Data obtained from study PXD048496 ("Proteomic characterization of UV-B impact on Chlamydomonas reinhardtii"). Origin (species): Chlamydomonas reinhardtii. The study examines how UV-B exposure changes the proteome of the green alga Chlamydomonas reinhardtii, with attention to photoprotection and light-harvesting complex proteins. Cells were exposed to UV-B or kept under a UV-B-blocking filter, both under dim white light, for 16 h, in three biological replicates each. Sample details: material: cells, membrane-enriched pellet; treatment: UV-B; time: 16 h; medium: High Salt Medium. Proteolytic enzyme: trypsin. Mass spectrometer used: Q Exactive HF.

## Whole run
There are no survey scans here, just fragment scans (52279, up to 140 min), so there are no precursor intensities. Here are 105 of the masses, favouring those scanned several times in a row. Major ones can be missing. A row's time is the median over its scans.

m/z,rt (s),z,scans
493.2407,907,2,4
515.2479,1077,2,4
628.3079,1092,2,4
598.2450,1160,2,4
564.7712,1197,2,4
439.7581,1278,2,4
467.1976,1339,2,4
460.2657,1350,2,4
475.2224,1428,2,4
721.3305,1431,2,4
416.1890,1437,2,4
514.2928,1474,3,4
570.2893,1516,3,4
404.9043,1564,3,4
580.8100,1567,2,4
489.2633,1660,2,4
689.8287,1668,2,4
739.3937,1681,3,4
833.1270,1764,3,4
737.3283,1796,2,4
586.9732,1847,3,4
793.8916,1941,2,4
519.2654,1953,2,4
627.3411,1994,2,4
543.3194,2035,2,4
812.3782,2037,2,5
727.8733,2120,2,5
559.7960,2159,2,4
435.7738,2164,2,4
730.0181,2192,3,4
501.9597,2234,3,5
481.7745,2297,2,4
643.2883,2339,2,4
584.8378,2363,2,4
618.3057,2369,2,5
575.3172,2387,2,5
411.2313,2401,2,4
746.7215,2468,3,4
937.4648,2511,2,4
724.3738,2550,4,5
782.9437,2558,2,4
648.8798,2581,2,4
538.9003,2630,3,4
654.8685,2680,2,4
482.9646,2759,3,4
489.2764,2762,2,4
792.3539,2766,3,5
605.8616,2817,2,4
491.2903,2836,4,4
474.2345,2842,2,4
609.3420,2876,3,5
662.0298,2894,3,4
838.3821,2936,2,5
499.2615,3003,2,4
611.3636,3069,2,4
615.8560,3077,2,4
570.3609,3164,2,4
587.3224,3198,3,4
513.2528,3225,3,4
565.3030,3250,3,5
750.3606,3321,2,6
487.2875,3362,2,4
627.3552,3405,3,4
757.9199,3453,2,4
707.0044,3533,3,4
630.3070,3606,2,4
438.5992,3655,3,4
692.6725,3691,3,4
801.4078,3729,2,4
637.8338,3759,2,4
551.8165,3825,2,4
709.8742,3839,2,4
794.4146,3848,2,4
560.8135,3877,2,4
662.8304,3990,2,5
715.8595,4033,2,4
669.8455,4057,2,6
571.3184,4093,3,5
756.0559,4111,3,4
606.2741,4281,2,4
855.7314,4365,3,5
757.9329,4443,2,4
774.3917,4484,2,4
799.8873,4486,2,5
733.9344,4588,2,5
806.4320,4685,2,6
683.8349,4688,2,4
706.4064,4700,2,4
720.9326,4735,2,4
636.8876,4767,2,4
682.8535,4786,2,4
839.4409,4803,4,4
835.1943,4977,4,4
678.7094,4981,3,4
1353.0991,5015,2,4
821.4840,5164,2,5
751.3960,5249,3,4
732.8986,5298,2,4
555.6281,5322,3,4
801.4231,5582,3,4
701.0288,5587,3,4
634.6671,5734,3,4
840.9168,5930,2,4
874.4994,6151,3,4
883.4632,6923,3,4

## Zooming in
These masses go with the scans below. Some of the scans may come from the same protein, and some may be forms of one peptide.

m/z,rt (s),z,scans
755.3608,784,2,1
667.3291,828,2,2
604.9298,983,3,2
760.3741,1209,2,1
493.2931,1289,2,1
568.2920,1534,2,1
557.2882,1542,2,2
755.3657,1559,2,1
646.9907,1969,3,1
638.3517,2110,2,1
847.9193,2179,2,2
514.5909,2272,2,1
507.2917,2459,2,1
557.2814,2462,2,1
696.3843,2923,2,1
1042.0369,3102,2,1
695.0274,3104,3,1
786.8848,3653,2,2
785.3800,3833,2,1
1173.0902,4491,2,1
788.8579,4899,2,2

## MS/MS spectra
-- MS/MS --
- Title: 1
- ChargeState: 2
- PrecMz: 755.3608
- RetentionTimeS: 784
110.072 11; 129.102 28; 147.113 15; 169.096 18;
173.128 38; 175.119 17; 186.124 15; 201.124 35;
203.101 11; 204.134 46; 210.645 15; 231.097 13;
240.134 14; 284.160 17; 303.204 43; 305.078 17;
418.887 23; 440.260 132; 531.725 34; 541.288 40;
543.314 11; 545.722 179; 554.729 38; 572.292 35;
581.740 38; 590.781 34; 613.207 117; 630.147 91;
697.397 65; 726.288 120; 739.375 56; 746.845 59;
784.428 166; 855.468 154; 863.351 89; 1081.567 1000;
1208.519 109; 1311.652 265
Peak labels:
H immonium: 110.072
y1-H2O: 129.102
y1: 147.113
y2-H2O: 186.124
y2: 204.134
y3: 303.204
y9-H2O^2: 440.260
y6-NH3: 543.314
b11-H2O^2: 545.722
b11^2: 554.729
b6: 613.207
b7: 726.288
p-NH3^2: 746.845
y8: 784.428
b8: 863.351
Interpretation: (fo)-MSGGDHLHSGTVVGK
Conf.: probable, 85%
Other contenders: anything else [unlikely, 15%]
From: Ribulose bisphosphate carboxylase large chain (rbcL, P00877)

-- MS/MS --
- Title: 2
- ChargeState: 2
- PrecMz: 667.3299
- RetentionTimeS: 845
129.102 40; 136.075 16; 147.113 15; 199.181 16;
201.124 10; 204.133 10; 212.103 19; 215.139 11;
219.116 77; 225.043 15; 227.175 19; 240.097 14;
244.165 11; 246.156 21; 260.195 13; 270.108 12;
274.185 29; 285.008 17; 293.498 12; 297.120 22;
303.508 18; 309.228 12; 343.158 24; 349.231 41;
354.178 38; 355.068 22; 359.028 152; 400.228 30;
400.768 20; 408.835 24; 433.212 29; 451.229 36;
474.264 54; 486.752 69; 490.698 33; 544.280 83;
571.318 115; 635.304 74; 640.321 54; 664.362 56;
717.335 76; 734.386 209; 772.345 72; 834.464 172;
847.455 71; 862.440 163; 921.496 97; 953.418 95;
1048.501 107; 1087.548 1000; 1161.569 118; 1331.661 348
Peak labels: nothing assigned
Interpretation: unknown

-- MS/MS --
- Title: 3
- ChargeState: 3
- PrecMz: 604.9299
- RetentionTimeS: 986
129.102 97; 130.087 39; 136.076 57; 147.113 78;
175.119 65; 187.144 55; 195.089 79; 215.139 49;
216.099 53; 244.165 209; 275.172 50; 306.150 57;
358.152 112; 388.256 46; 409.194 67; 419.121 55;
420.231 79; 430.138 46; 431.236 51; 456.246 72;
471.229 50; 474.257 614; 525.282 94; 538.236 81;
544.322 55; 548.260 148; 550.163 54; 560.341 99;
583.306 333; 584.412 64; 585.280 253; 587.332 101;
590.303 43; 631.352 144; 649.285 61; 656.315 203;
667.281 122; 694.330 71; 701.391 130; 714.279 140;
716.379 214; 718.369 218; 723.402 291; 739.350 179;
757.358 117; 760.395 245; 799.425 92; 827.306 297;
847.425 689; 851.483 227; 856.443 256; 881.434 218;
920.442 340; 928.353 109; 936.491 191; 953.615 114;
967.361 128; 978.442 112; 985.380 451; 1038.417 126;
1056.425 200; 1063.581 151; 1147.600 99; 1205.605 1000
Peak labels:
y1-H2O: 129.102
y1-NH3: 130.087
Y immonium: 136.076
y1: 147.113
b2: 195.089
b3: 358.152
y3: 409.194
internal C(cam)EE: 419.121
b4: 471.229
y4: 538.236
internal C(cam)EEM: 550.163
b5: 585.280
b6: 656.315
y5: 667.281
b7-H2O: 739.350
b7: 757.358
y6: 827.306
y7: 928.353
y8-H2O: 967.361
y8: 985.380
y9-H2O: 1038.417
y9: 1056.425
Interpretation: GHYLNATAGTC(cam)EEMMK
Conf.: confident, 99%
Other contenders: none
From: Ribulose bisphosphate carboxylase large chain (rbcL, P00877)

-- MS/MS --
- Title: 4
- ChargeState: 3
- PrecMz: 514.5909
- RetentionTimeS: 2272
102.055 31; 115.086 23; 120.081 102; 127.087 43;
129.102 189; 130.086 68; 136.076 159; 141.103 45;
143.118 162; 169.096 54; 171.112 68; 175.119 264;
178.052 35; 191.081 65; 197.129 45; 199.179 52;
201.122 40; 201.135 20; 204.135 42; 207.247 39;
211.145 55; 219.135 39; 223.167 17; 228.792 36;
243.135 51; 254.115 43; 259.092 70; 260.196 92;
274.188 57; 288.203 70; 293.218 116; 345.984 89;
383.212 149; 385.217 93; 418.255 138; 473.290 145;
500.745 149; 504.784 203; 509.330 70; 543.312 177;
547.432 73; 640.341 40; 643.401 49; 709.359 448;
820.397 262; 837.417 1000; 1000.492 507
Peak labels:
E immonium: 102.055
Y immonium: 136.076
a2: 143.118
b2: 171.112
y1: 175.119
internal LE: 243.135
internal EE: 259.092
y7^2: 500.745
y5: 709.359
y6-NH3: 820.397
y6: 837.417
y7: 1000.492
Interpretation: GLEELYQQYKDR
Conf.: probable, 90%
Other contenders: none
From: Glutathione peroxidase-like peroxiredoxin GPX5 (GPX5, O22448)

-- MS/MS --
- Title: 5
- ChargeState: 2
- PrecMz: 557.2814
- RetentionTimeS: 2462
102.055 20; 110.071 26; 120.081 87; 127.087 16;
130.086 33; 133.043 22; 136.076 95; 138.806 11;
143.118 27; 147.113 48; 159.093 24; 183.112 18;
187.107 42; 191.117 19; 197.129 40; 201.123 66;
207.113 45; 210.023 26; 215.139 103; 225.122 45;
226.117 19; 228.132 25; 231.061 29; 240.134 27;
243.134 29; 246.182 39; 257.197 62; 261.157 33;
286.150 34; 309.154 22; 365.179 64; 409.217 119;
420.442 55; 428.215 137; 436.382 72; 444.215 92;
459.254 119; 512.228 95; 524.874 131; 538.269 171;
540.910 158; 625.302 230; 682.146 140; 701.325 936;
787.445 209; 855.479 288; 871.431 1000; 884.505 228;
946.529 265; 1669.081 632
Peak labels:
a1: 102.055
F immonium: 120.081
Y immonium: 136.076
a2: 215.139
b2-H2O: 225.122
b2: 243.134
y3: 409.217
y5: 701.325
y7: 871.431
Interpretation: ELGIYESFR
Conf.: probable, 95%
Other contenders: none
From: CCT-beta (CHLRE_09g416750v5, A0A2K3DG23)

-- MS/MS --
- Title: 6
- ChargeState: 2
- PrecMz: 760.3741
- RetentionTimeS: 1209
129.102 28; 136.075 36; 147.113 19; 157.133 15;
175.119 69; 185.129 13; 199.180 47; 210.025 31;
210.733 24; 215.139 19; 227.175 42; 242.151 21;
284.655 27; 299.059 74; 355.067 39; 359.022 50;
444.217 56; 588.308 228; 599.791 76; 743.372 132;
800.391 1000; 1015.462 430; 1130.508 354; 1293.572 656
Peak labels:
Y immonium: 136.075
y1: 175.119
a2: 199.180
b2: 227.175
y6: 588.308
y8: 800.391
y12: 1130.508
y13: 1293.572
Interpretation: LLYDGSAPDSPASAR
Conf.: probable, 90%
Other contenders: none
From: SET domain-containing protein (CHLRE_16g664000v5, A0A2K3CTQ7)

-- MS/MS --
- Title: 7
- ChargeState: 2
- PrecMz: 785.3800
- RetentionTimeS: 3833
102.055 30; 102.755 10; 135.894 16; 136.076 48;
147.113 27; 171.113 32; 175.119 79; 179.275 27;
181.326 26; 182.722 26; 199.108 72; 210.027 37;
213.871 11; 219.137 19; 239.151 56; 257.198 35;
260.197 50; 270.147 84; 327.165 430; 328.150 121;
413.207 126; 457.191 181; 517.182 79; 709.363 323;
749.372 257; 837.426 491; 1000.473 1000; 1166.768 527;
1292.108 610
Relative to scan 4, the neutral mass is about 27.99 Da heavier. Recurring here: scan 4's y1, y5, y6 and y7. Shifted by that mass: scan 4's b2 to 199.108.
Peak labels:
E immonium: 102.055
Y immonium: 136.076
a2: 171.113
y1: 175.119
b2: 199.108
b3: 328.150
b4: 457.191
y5: 709.363
y6: 837.426
y7: 1000.473
Interpretation: (fo)-GLEELYQQYKDR
Conf.: probable, 85%
Other contenders: anything else [unlikely, 15%]
From: Glutathione peroxidase-like peroxiredoxin GPX5 (GPX5, O22448)

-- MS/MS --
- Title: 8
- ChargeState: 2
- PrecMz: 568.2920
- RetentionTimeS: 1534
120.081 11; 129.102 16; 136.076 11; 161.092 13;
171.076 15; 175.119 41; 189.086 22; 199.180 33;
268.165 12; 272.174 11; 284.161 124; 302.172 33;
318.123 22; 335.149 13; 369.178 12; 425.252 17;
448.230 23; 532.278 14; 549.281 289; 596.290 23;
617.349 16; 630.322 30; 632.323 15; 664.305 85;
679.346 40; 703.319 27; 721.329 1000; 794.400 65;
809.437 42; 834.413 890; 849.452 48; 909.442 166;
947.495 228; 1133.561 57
Peak labels:
a2: 161.092
b2-H2O: 171.076
y1: 175.119
b2: 189.086
b3-H2O: 284.161
b3: 302.172
y2-NH3: 318.123
y2: 335.149
y3: 448.230
y4: 549.281
y5: 664.305
y6-H2O: 703.319
y6: 721.329
y7: 834.413
y8: 947.495
Interpretation: STIIGDTLC(cam)R
Conf.: confident, 99%
Other contenders: none
From: arginine--tRNA ligase (CHLRE_03g143887v5, A0A2K3DV46)

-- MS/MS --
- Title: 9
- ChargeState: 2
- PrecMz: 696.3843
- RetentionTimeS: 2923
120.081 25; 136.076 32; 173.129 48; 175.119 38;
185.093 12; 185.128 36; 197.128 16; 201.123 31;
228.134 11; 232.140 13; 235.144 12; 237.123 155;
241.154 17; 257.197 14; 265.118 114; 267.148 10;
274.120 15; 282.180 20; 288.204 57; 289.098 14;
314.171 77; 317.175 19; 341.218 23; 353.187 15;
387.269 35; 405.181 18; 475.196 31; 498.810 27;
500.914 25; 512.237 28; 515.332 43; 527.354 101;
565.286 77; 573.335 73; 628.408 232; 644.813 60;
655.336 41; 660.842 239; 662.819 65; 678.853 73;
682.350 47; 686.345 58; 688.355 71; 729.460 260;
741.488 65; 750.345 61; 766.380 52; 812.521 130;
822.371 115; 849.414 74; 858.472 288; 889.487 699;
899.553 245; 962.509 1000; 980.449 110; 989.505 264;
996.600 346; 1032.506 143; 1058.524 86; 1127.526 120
Peak labels:
Y immonium: 136.076
a2: 237.123
b2: 265.118
internal PAL: 282.180
b4-H2O: 475.196
y10^2: 498.810
y5: 527.354
y6: 628.408
y7: 741.488
y8: 812.521
y9: 899.553
y10: 996.600
Interpretation: TYMPSAITPALVK
Conf.: confident, 99%
Other contenders: none
From: Coatomer subunit beta' (CHLRE_02g118500v5, A8JGS8)
Likely co-fragmented peptide: GGSDWC(cam)TIQVLR (2+), giving y1 175.119, y2 288.204, y3 387.269, y4 515.332, y6 729.460, y7 889.487

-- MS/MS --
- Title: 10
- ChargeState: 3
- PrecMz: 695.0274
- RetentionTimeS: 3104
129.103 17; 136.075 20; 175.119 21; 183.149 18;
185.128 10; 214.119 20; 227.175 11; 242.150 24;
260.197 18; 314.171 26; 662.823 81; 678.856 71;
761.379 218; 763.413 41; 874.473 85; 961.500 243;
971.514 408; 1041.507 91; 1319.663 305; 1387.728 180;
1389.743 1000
Peak labels:
y1: 175.119
b3: 214.119
internal AEL: 314.171
y7: 761.379
y9: 971.514
Interpretation: AAAINTAELGEAPLTGGELER
Conf.: probable, 90%
Other contenders: none
From: SET domain-containing protein (CHLRE_16g664000v5, A0A2K3CTQ7)

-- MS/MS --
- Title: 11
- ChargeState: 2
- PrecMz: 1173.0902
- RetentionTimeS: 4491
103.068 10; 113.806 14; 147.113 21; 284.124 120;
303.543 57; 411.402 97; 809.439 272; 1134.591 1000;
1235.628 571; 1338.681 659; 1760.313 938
Peak labels:
y1: 147.113
internal GPE: 284.124
y7: 809.439
y10: 1134.591
y11: 1235.628
Interpretation: IEDGPEGPTITTPLDGTIYDLK
Conf.: possible, 60%
Other contenders: anything else [possible, 40%]
From: Rieske-like [2Fe-2S] domain-containing protein (CHLRE_09g395650v5, A8IZY2), if the peptide is right

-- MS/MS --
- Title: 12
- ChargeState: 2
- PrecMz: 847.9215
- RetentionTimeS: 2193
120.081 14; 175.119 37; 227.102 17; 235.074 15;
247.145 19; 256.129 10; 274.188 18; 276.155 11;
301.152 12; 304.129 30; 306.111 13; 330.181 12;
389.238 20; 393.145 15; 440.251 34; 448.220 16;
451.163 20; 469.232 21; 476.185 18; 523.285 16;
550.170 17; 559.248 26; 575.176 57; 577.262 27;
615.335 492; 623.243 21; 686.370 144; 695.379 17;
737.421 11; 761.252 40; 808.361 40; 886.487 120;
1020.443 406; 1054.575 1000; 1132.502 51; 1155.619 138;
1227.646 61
Peak labels:
F immonium: 120.081
internal PE: 227.102
internal SM(ox): 235.074
internal PAS: 256.129
y2: 276.155
b3-H2O: 304.129
internal SM(ox)A: 306.111
y3: 389.238
internal SSM(ox)A: 393.145
internal PASLA: 440.251
b4-H2O: 451.163
internal PEIE: 469.232
b6-CH4SO: 577.262
y5: 615.335
b6-H2O: 623.243
y6: 686.370
y8: 886.487
y10: 1054.575
y11: 1155.619
Interpretation: FSSM(ox)ATPASLAPEIEK
Conf.: probable, 90%
Other contenders: none
From: Glutathione peroxidase-like peroxiredoxin GPX5 (GPX5, O22448)

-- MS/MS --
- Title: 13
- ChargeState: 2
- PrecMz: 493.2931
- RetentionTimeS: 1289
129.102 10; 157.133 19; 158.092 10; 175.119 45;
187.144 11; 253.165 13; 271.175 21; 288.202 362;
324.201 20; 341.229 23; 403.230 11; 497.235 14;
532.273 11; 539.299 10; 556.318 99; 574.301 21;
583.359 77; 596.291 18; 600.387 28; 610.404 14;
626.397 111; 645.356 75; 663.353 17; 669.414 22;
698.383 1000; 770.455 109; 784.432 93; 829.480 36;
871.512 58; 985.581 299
Peak labels:
a2: 157.133
y1-NH3: 158.092
y1: 175.119
y2-NH3: 271.175
y2: 288.202
b3-NH3: 324.201
b3: 341.229
y3: 403.230
y4: 532.273
b5: 583.359
y5: 645.356
b6: 698.383
y6-NH3: 784.432
p: 985.581
Interpretation: ALRLEDLR
Conf.: confident, 99%
Other contenders: none
From: Ribulose bisphosphate carboxylase large chain (rbcL, P00877)

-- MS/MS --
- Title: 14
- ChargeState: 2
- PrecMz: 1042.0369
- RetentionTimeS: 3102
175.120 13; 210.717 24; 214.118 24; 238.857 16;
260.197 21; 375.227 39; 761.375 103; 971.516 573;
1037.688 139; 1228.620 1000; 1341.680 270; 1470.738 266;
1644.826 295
The same neutral mass as scan 10, in a different charge state and at about the same time. Shared peaks include scan 10's b3, y1, y7 and y9.
Peak labels:
y1: 175.120
b3: 214.118
y7: 761.375
y9: 971.516
y12: 1228.620
y13: 1341.680
y14: 1470.738
Interpretation: AAAINTAELGEAPLTGGELER
Conf.: probable, 90%
Other contenders: none
From: SET domain-containing protein (CHLRE_16g664000v5, A0A2K3CTQ7)

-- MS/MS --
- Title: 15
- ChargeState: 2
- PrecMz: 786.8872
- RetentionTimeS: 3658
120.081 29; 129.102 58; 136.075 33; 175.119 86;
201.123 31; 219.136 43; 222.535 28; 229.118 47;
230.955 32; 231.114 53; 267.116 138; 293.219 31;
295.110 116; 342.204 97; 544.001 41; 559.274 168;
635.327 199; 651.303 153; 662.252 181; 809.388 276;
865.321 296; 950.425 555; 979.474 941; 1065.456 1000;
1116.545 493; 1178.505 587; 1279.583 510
Peak labels:
F immonium: 120.081
y1: 175.119
a2: 201.123
b2: 229.118
b3: 342.204
b6: 651.303
y6: 809.388
y8: 979.474
y9: 1116.545
Interpretation: (fo)-SIIDHGINC(cam)FVNR
Conf.: probable, 85%
Other contenders: anything else [unlikely, 15%]
From: CCT-beta (CHLRE_09g416750v5, A0A2K3DG23)

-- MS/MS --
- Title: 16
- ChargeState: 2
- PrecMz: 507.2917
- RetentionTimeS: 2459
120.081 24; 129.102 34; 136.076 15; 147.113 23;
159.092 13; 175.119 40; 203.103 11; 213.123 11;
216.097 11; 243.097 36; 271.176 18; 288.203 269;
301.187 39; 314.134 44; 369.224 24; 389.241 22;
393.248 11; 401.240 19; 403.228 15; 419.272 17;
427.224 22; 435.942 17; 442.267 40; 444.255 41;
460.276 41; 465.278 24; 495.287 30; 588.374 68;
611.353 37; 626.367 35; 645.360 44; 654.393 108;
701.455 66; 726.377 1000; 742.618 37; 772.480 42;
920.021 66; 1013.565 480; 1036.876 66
Compared with scan 13, the neutral mass is about 28.00 Da heavier. The peaks in common include scan 13's y1, y2, y3 and y5. Shifted by that mass: that scan's b3 to 369.224, b5 to 611.353, b6 to 726.377.
Peak labels:
y1: 175.119
b2: 213.123
y2-NH3: 271.176
y2: 288.203
b3: 369.224
y3: 403.228
b4-NH3: 465.278
b5: 611.353
y5: 645.360
b6: 726.377
Interpretation: (fo)-ALRLEDLR
Conf.: probable, 85%
Other contenders: anything else [unlikely, 15%]
From: Ribulose bisphosphate carboxylase large chain (rbcL, P00877)

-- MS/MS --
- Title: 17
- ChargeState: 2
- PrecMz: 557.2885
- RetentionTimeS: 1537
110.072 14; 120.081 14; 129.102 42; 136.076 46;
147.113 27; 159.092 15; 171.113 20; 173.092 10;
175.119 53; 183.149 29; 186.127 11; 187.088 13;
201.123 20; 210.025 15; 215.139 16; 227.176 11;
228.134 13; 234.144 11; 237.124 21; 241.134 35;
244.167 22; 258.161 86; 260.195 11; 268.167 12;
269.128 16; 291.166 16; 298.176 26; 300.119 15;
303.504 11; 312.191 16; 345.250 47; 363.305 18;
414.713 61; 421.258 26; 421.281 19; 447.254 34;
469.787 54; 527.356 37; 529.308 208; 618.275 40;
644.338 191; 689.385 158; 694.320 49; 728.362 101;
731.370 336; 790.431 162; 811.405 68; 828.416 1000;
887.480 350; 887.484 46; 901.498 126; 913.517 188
Peak labels:
W immonium: 159.092
y1: 175.119
a2: 258.161
internal SPI: 298.176
internal PSD: 300.119
y8^2: 414.713
y5: 529.308
y6: 644.338
y7: 731.370
y8-NH3: 811.405
y8: 828.416
Interpretation: WVPSDGSPIR
Conf.: confident, 99%
Other contenders: none
From: Rieske-like [2Fe-2S] domain-containing protein (CHLRE_09g395650v5, A8IZY2)
Likely co-fragmented peptide: IIPTLEGSGVK (2+), giving y1 147.113, b2 227.176, y5 447.254, y7 689.385, y8 790.431, y9 887.484

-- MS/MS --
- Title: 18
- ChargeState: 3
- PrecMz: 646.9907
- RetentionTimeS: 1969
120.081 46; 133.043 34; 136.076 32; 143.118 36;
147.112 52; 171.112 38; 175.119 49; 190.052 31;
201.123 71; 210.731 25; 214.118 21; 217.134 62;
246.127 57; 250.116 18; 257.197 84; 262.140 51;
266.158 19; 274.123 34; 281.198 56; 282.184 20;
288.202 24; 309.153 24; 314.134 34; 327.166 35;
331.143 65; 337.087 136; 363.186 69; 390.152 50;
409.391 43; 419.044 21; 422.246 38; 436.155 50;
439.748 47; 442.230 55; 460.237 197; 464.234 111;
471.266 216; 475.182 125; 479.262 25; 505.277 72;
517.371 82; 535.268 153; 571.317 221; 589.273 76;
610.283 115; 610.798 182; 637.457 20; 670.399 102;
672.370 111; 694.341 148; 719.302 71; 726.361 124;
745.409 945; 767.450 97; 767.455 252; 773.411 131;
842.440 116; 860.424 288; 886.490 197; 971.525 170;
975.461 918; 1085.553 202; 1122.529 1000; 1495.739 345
Peak labels:
C(cam) immonium: 133.043
a2: 143.118
y1: 147.112
b2: 171.112
y2: 262.140
b3: 331.143
y3: 363.186
y4-H2O: 442.230
y4: 460.237
y5: 589.273
b12-NH3^2: 610.798
y7: 773.411
y8: 886.490
y14: 1495.739
Interpretation: VAC(cam)LTDNAAHLALEPTDK
Conf.: confident, 99%
Other contenders: none
From: UTP-monosaccharide-1-phosphate uridylyltransferase (CHLRE_14g621751v5, A0A2K3CY14)

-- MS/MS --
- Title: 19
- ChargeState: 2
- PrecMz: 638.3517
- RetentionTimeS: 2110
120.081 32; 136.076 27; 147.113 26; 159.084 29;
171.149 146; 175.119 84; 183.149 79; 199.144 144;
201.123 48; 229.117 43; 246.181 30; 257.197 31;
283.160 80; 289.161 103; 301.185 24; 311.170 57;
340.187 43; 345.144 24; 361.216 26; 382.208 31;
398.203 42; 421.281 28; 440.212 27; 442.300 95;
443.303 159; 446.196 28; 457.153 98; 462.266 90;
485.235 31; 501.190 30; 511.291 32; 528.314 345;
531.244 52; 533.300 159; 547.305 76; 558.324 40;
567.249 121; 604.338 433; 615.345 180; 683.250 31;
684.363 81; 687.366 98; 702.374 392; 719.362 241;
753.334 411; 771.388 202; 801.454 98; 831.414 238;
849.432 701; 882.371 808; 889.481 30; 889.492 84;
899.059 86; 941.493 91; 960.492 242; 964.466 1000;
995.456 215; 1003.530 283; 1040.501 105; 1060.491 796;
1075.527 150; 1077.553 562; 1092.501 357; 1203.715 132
Peak labels:
F immonium: 120.081
y1: 147.113
a2: 171.149
b2: 199.144
y2-NH3: 201.123
internal PNV: 311.170
internal PNVA: 382.208
internal SPNV: 398.203
y5-NH3: 511.291
y5: 528.314
y6: 615.345
y7-H2O: 684.363
y7: 702.374
y8: 849.432
y9: 964.466
y10: 1077.553
Interpretation: VVIDFSSPNVAK
Conf.: confident, 99%
Other contenders: none
From: arginine--tRNA ligase (CHLRE_03g143887v5, A0A2K3DV46)

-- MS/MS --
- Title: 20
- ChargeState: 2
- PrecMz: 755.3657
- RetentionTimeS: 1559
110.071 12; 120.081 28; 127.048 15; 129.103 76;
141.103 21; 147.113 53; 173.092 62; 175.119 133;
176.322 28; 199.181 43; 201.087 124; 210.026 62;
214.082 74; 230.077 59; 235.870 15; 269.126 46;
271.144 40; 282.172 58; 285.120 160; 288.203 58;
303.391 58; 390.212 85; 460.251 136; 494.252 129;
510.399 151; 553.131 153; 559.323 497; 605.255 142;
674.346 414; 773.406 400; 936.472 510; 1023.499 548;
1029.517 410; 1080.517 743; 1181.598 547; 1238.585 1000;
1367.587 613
Peak labels:
a2: 173.092
y1: 175.119
b2: 201.087
y4: 460.251
y5: 559.323
y6: 674.346
y7: 773.406
y8: 936.472
y9: 1023.499
y10: 1080.517
y11: 1181.598
y12: 1238.585
Interpretation: AEAGTGSYVDVGLDR
Conf.: confident, 99%
Other contenders: none
From: Uncharacterized protein (CHLRE_16g670617v5, A8JBE3)

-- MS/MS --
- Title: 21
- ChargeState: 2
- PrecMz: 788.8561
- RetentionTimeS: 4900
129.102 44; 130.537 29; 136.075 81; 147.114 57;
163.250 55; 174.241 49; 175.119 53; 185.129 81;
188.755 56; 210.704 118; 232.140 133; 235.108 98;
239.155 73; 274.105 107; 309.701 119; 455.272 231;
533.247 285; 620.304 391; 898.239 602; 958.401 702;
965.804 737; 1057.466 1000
Peak labels:
Y immonium: 136.075
y1: 175.119
y2: 232.140
b3: 274.105
y4: 533.247
y7: 958.401
y8: 1057.466
Interpretation: GTDFVVFYDWDGR
Conf.: confident, 99%
Other contenders: none
From: Coatomer subunit beta' (CHLRE_02g118500v5, A8JGS8)

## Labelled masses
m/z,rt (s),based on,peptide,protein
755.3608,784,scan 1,(fo)-MSGGDHLHSGTVVGK,rbcL
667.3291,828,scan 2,unknown,-
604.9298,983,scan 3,GHYLNATAGTC(cam)EEMMK,rbcL
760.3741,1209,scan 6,LLYDGSAPDSPASAR,SET domain-containing protein (A0A2K3CTQ7)
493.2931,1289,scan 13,ALRLEDLR,rbcL
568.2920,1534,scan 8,STIIGDTLC(cam)R,arginine--tRNA ligase (A0A2K3DV46)
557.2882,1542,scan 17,WVPSDGSPIR,Rieske-like [2Fe-2S] domain-containing protein (A8IZY2)
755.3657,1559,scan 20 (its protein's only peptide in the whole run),AEAGTGSYVDVGLDR,Uncharacterized protein (A8JBE3) (rests on one peptide)
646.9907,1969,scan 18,VAC(cam)LTDNAAHLALEPTDK,UTP-monosaccharide-1-phosphate uridylyltransferase (A0A2K3CY14)
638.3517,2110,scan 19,VVIDFSSPNVAK,arginine--tRNA ligase (A0A2K3DV46)
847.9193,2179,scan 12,FSSM(ox)ATPASLAPEIEK,GPX5
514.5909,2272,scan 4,GLEELYQQYKDR,GPX5
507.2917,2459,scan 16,(fo)-ALRLEDLR,rbcL
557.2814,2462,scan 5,ELGIYESFR,CCT-beta (A0A2K3DG23)
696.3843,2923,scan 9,TYMPSAITPALVK,Coatomer subunit beta' (A8JGS8)
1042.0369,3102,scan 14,AAAINTAELGEAPLTGGELER,SET domain-containing protein (A0A2K3CTQ7)
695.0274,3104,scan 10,AAAINTAELGEAPLTGGELER,SET domain-containing protein (A0A2K3CTQ7)
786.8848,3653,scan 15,(fo)-SIIDHGINC(cam)FVNR,CCT-beta (A0A2K3DG23)
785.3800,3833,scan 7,(fo)-GLEELYQQYKDR,GPX5
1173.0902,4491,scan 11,IEDGPEGPTITTPLDGTIYDLK (uncertain),"Rieske-like [2Fe-2S] domain-containing protein (A8IZY2), if the peptide is right"
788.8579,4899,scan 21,GTDFVVFYDWDGR,Coatomer subunit beta' (A8JGS8)

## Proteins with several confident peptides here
- Scans 1, 3, 13 and 16: 3 peptides of Ribulose bisphosphate carboxylase large chain (rbcL, P00877). These scans cover residues 132-139, 237-252 and 320-334 of its 475 residues.
- Scans 4, 7 and 12: 2 peptides of Glutathione peroxidase-like peroxiredoxin GPX5 (GPX5, O22448). These scans cover residues 46-57 and 143-158 of its 162 residues.
- Scans 5 and 15: 2 peptides of CCT-beta (CHLRE_09g416750v5, A0A2K3DG23). These scans cover residues 277-289 and 487-495 of its 526 residues.
- Scans 6, 10 and 14: 2 peptides of SET domain-containing protein (CHLRE_16g664000v5, A0A2K3CTQ7). These scans cover residues 118-132 and 174-194 of its 527 residues.
- Scans 8 and 19: 2 peptides of arginine--tRNA ligase (CHLRE_03g143887v5, A0A2K3DV46). These scans cover residues 130-141 and 150-159 of its 595 residues.
- Scans 9 and 21: 2 peptides of Coatomer subunit beta' (CHLRE_02g118500v5, A8JGS8). These scans cover residues 444-456 and 760-772 of its 982 residues.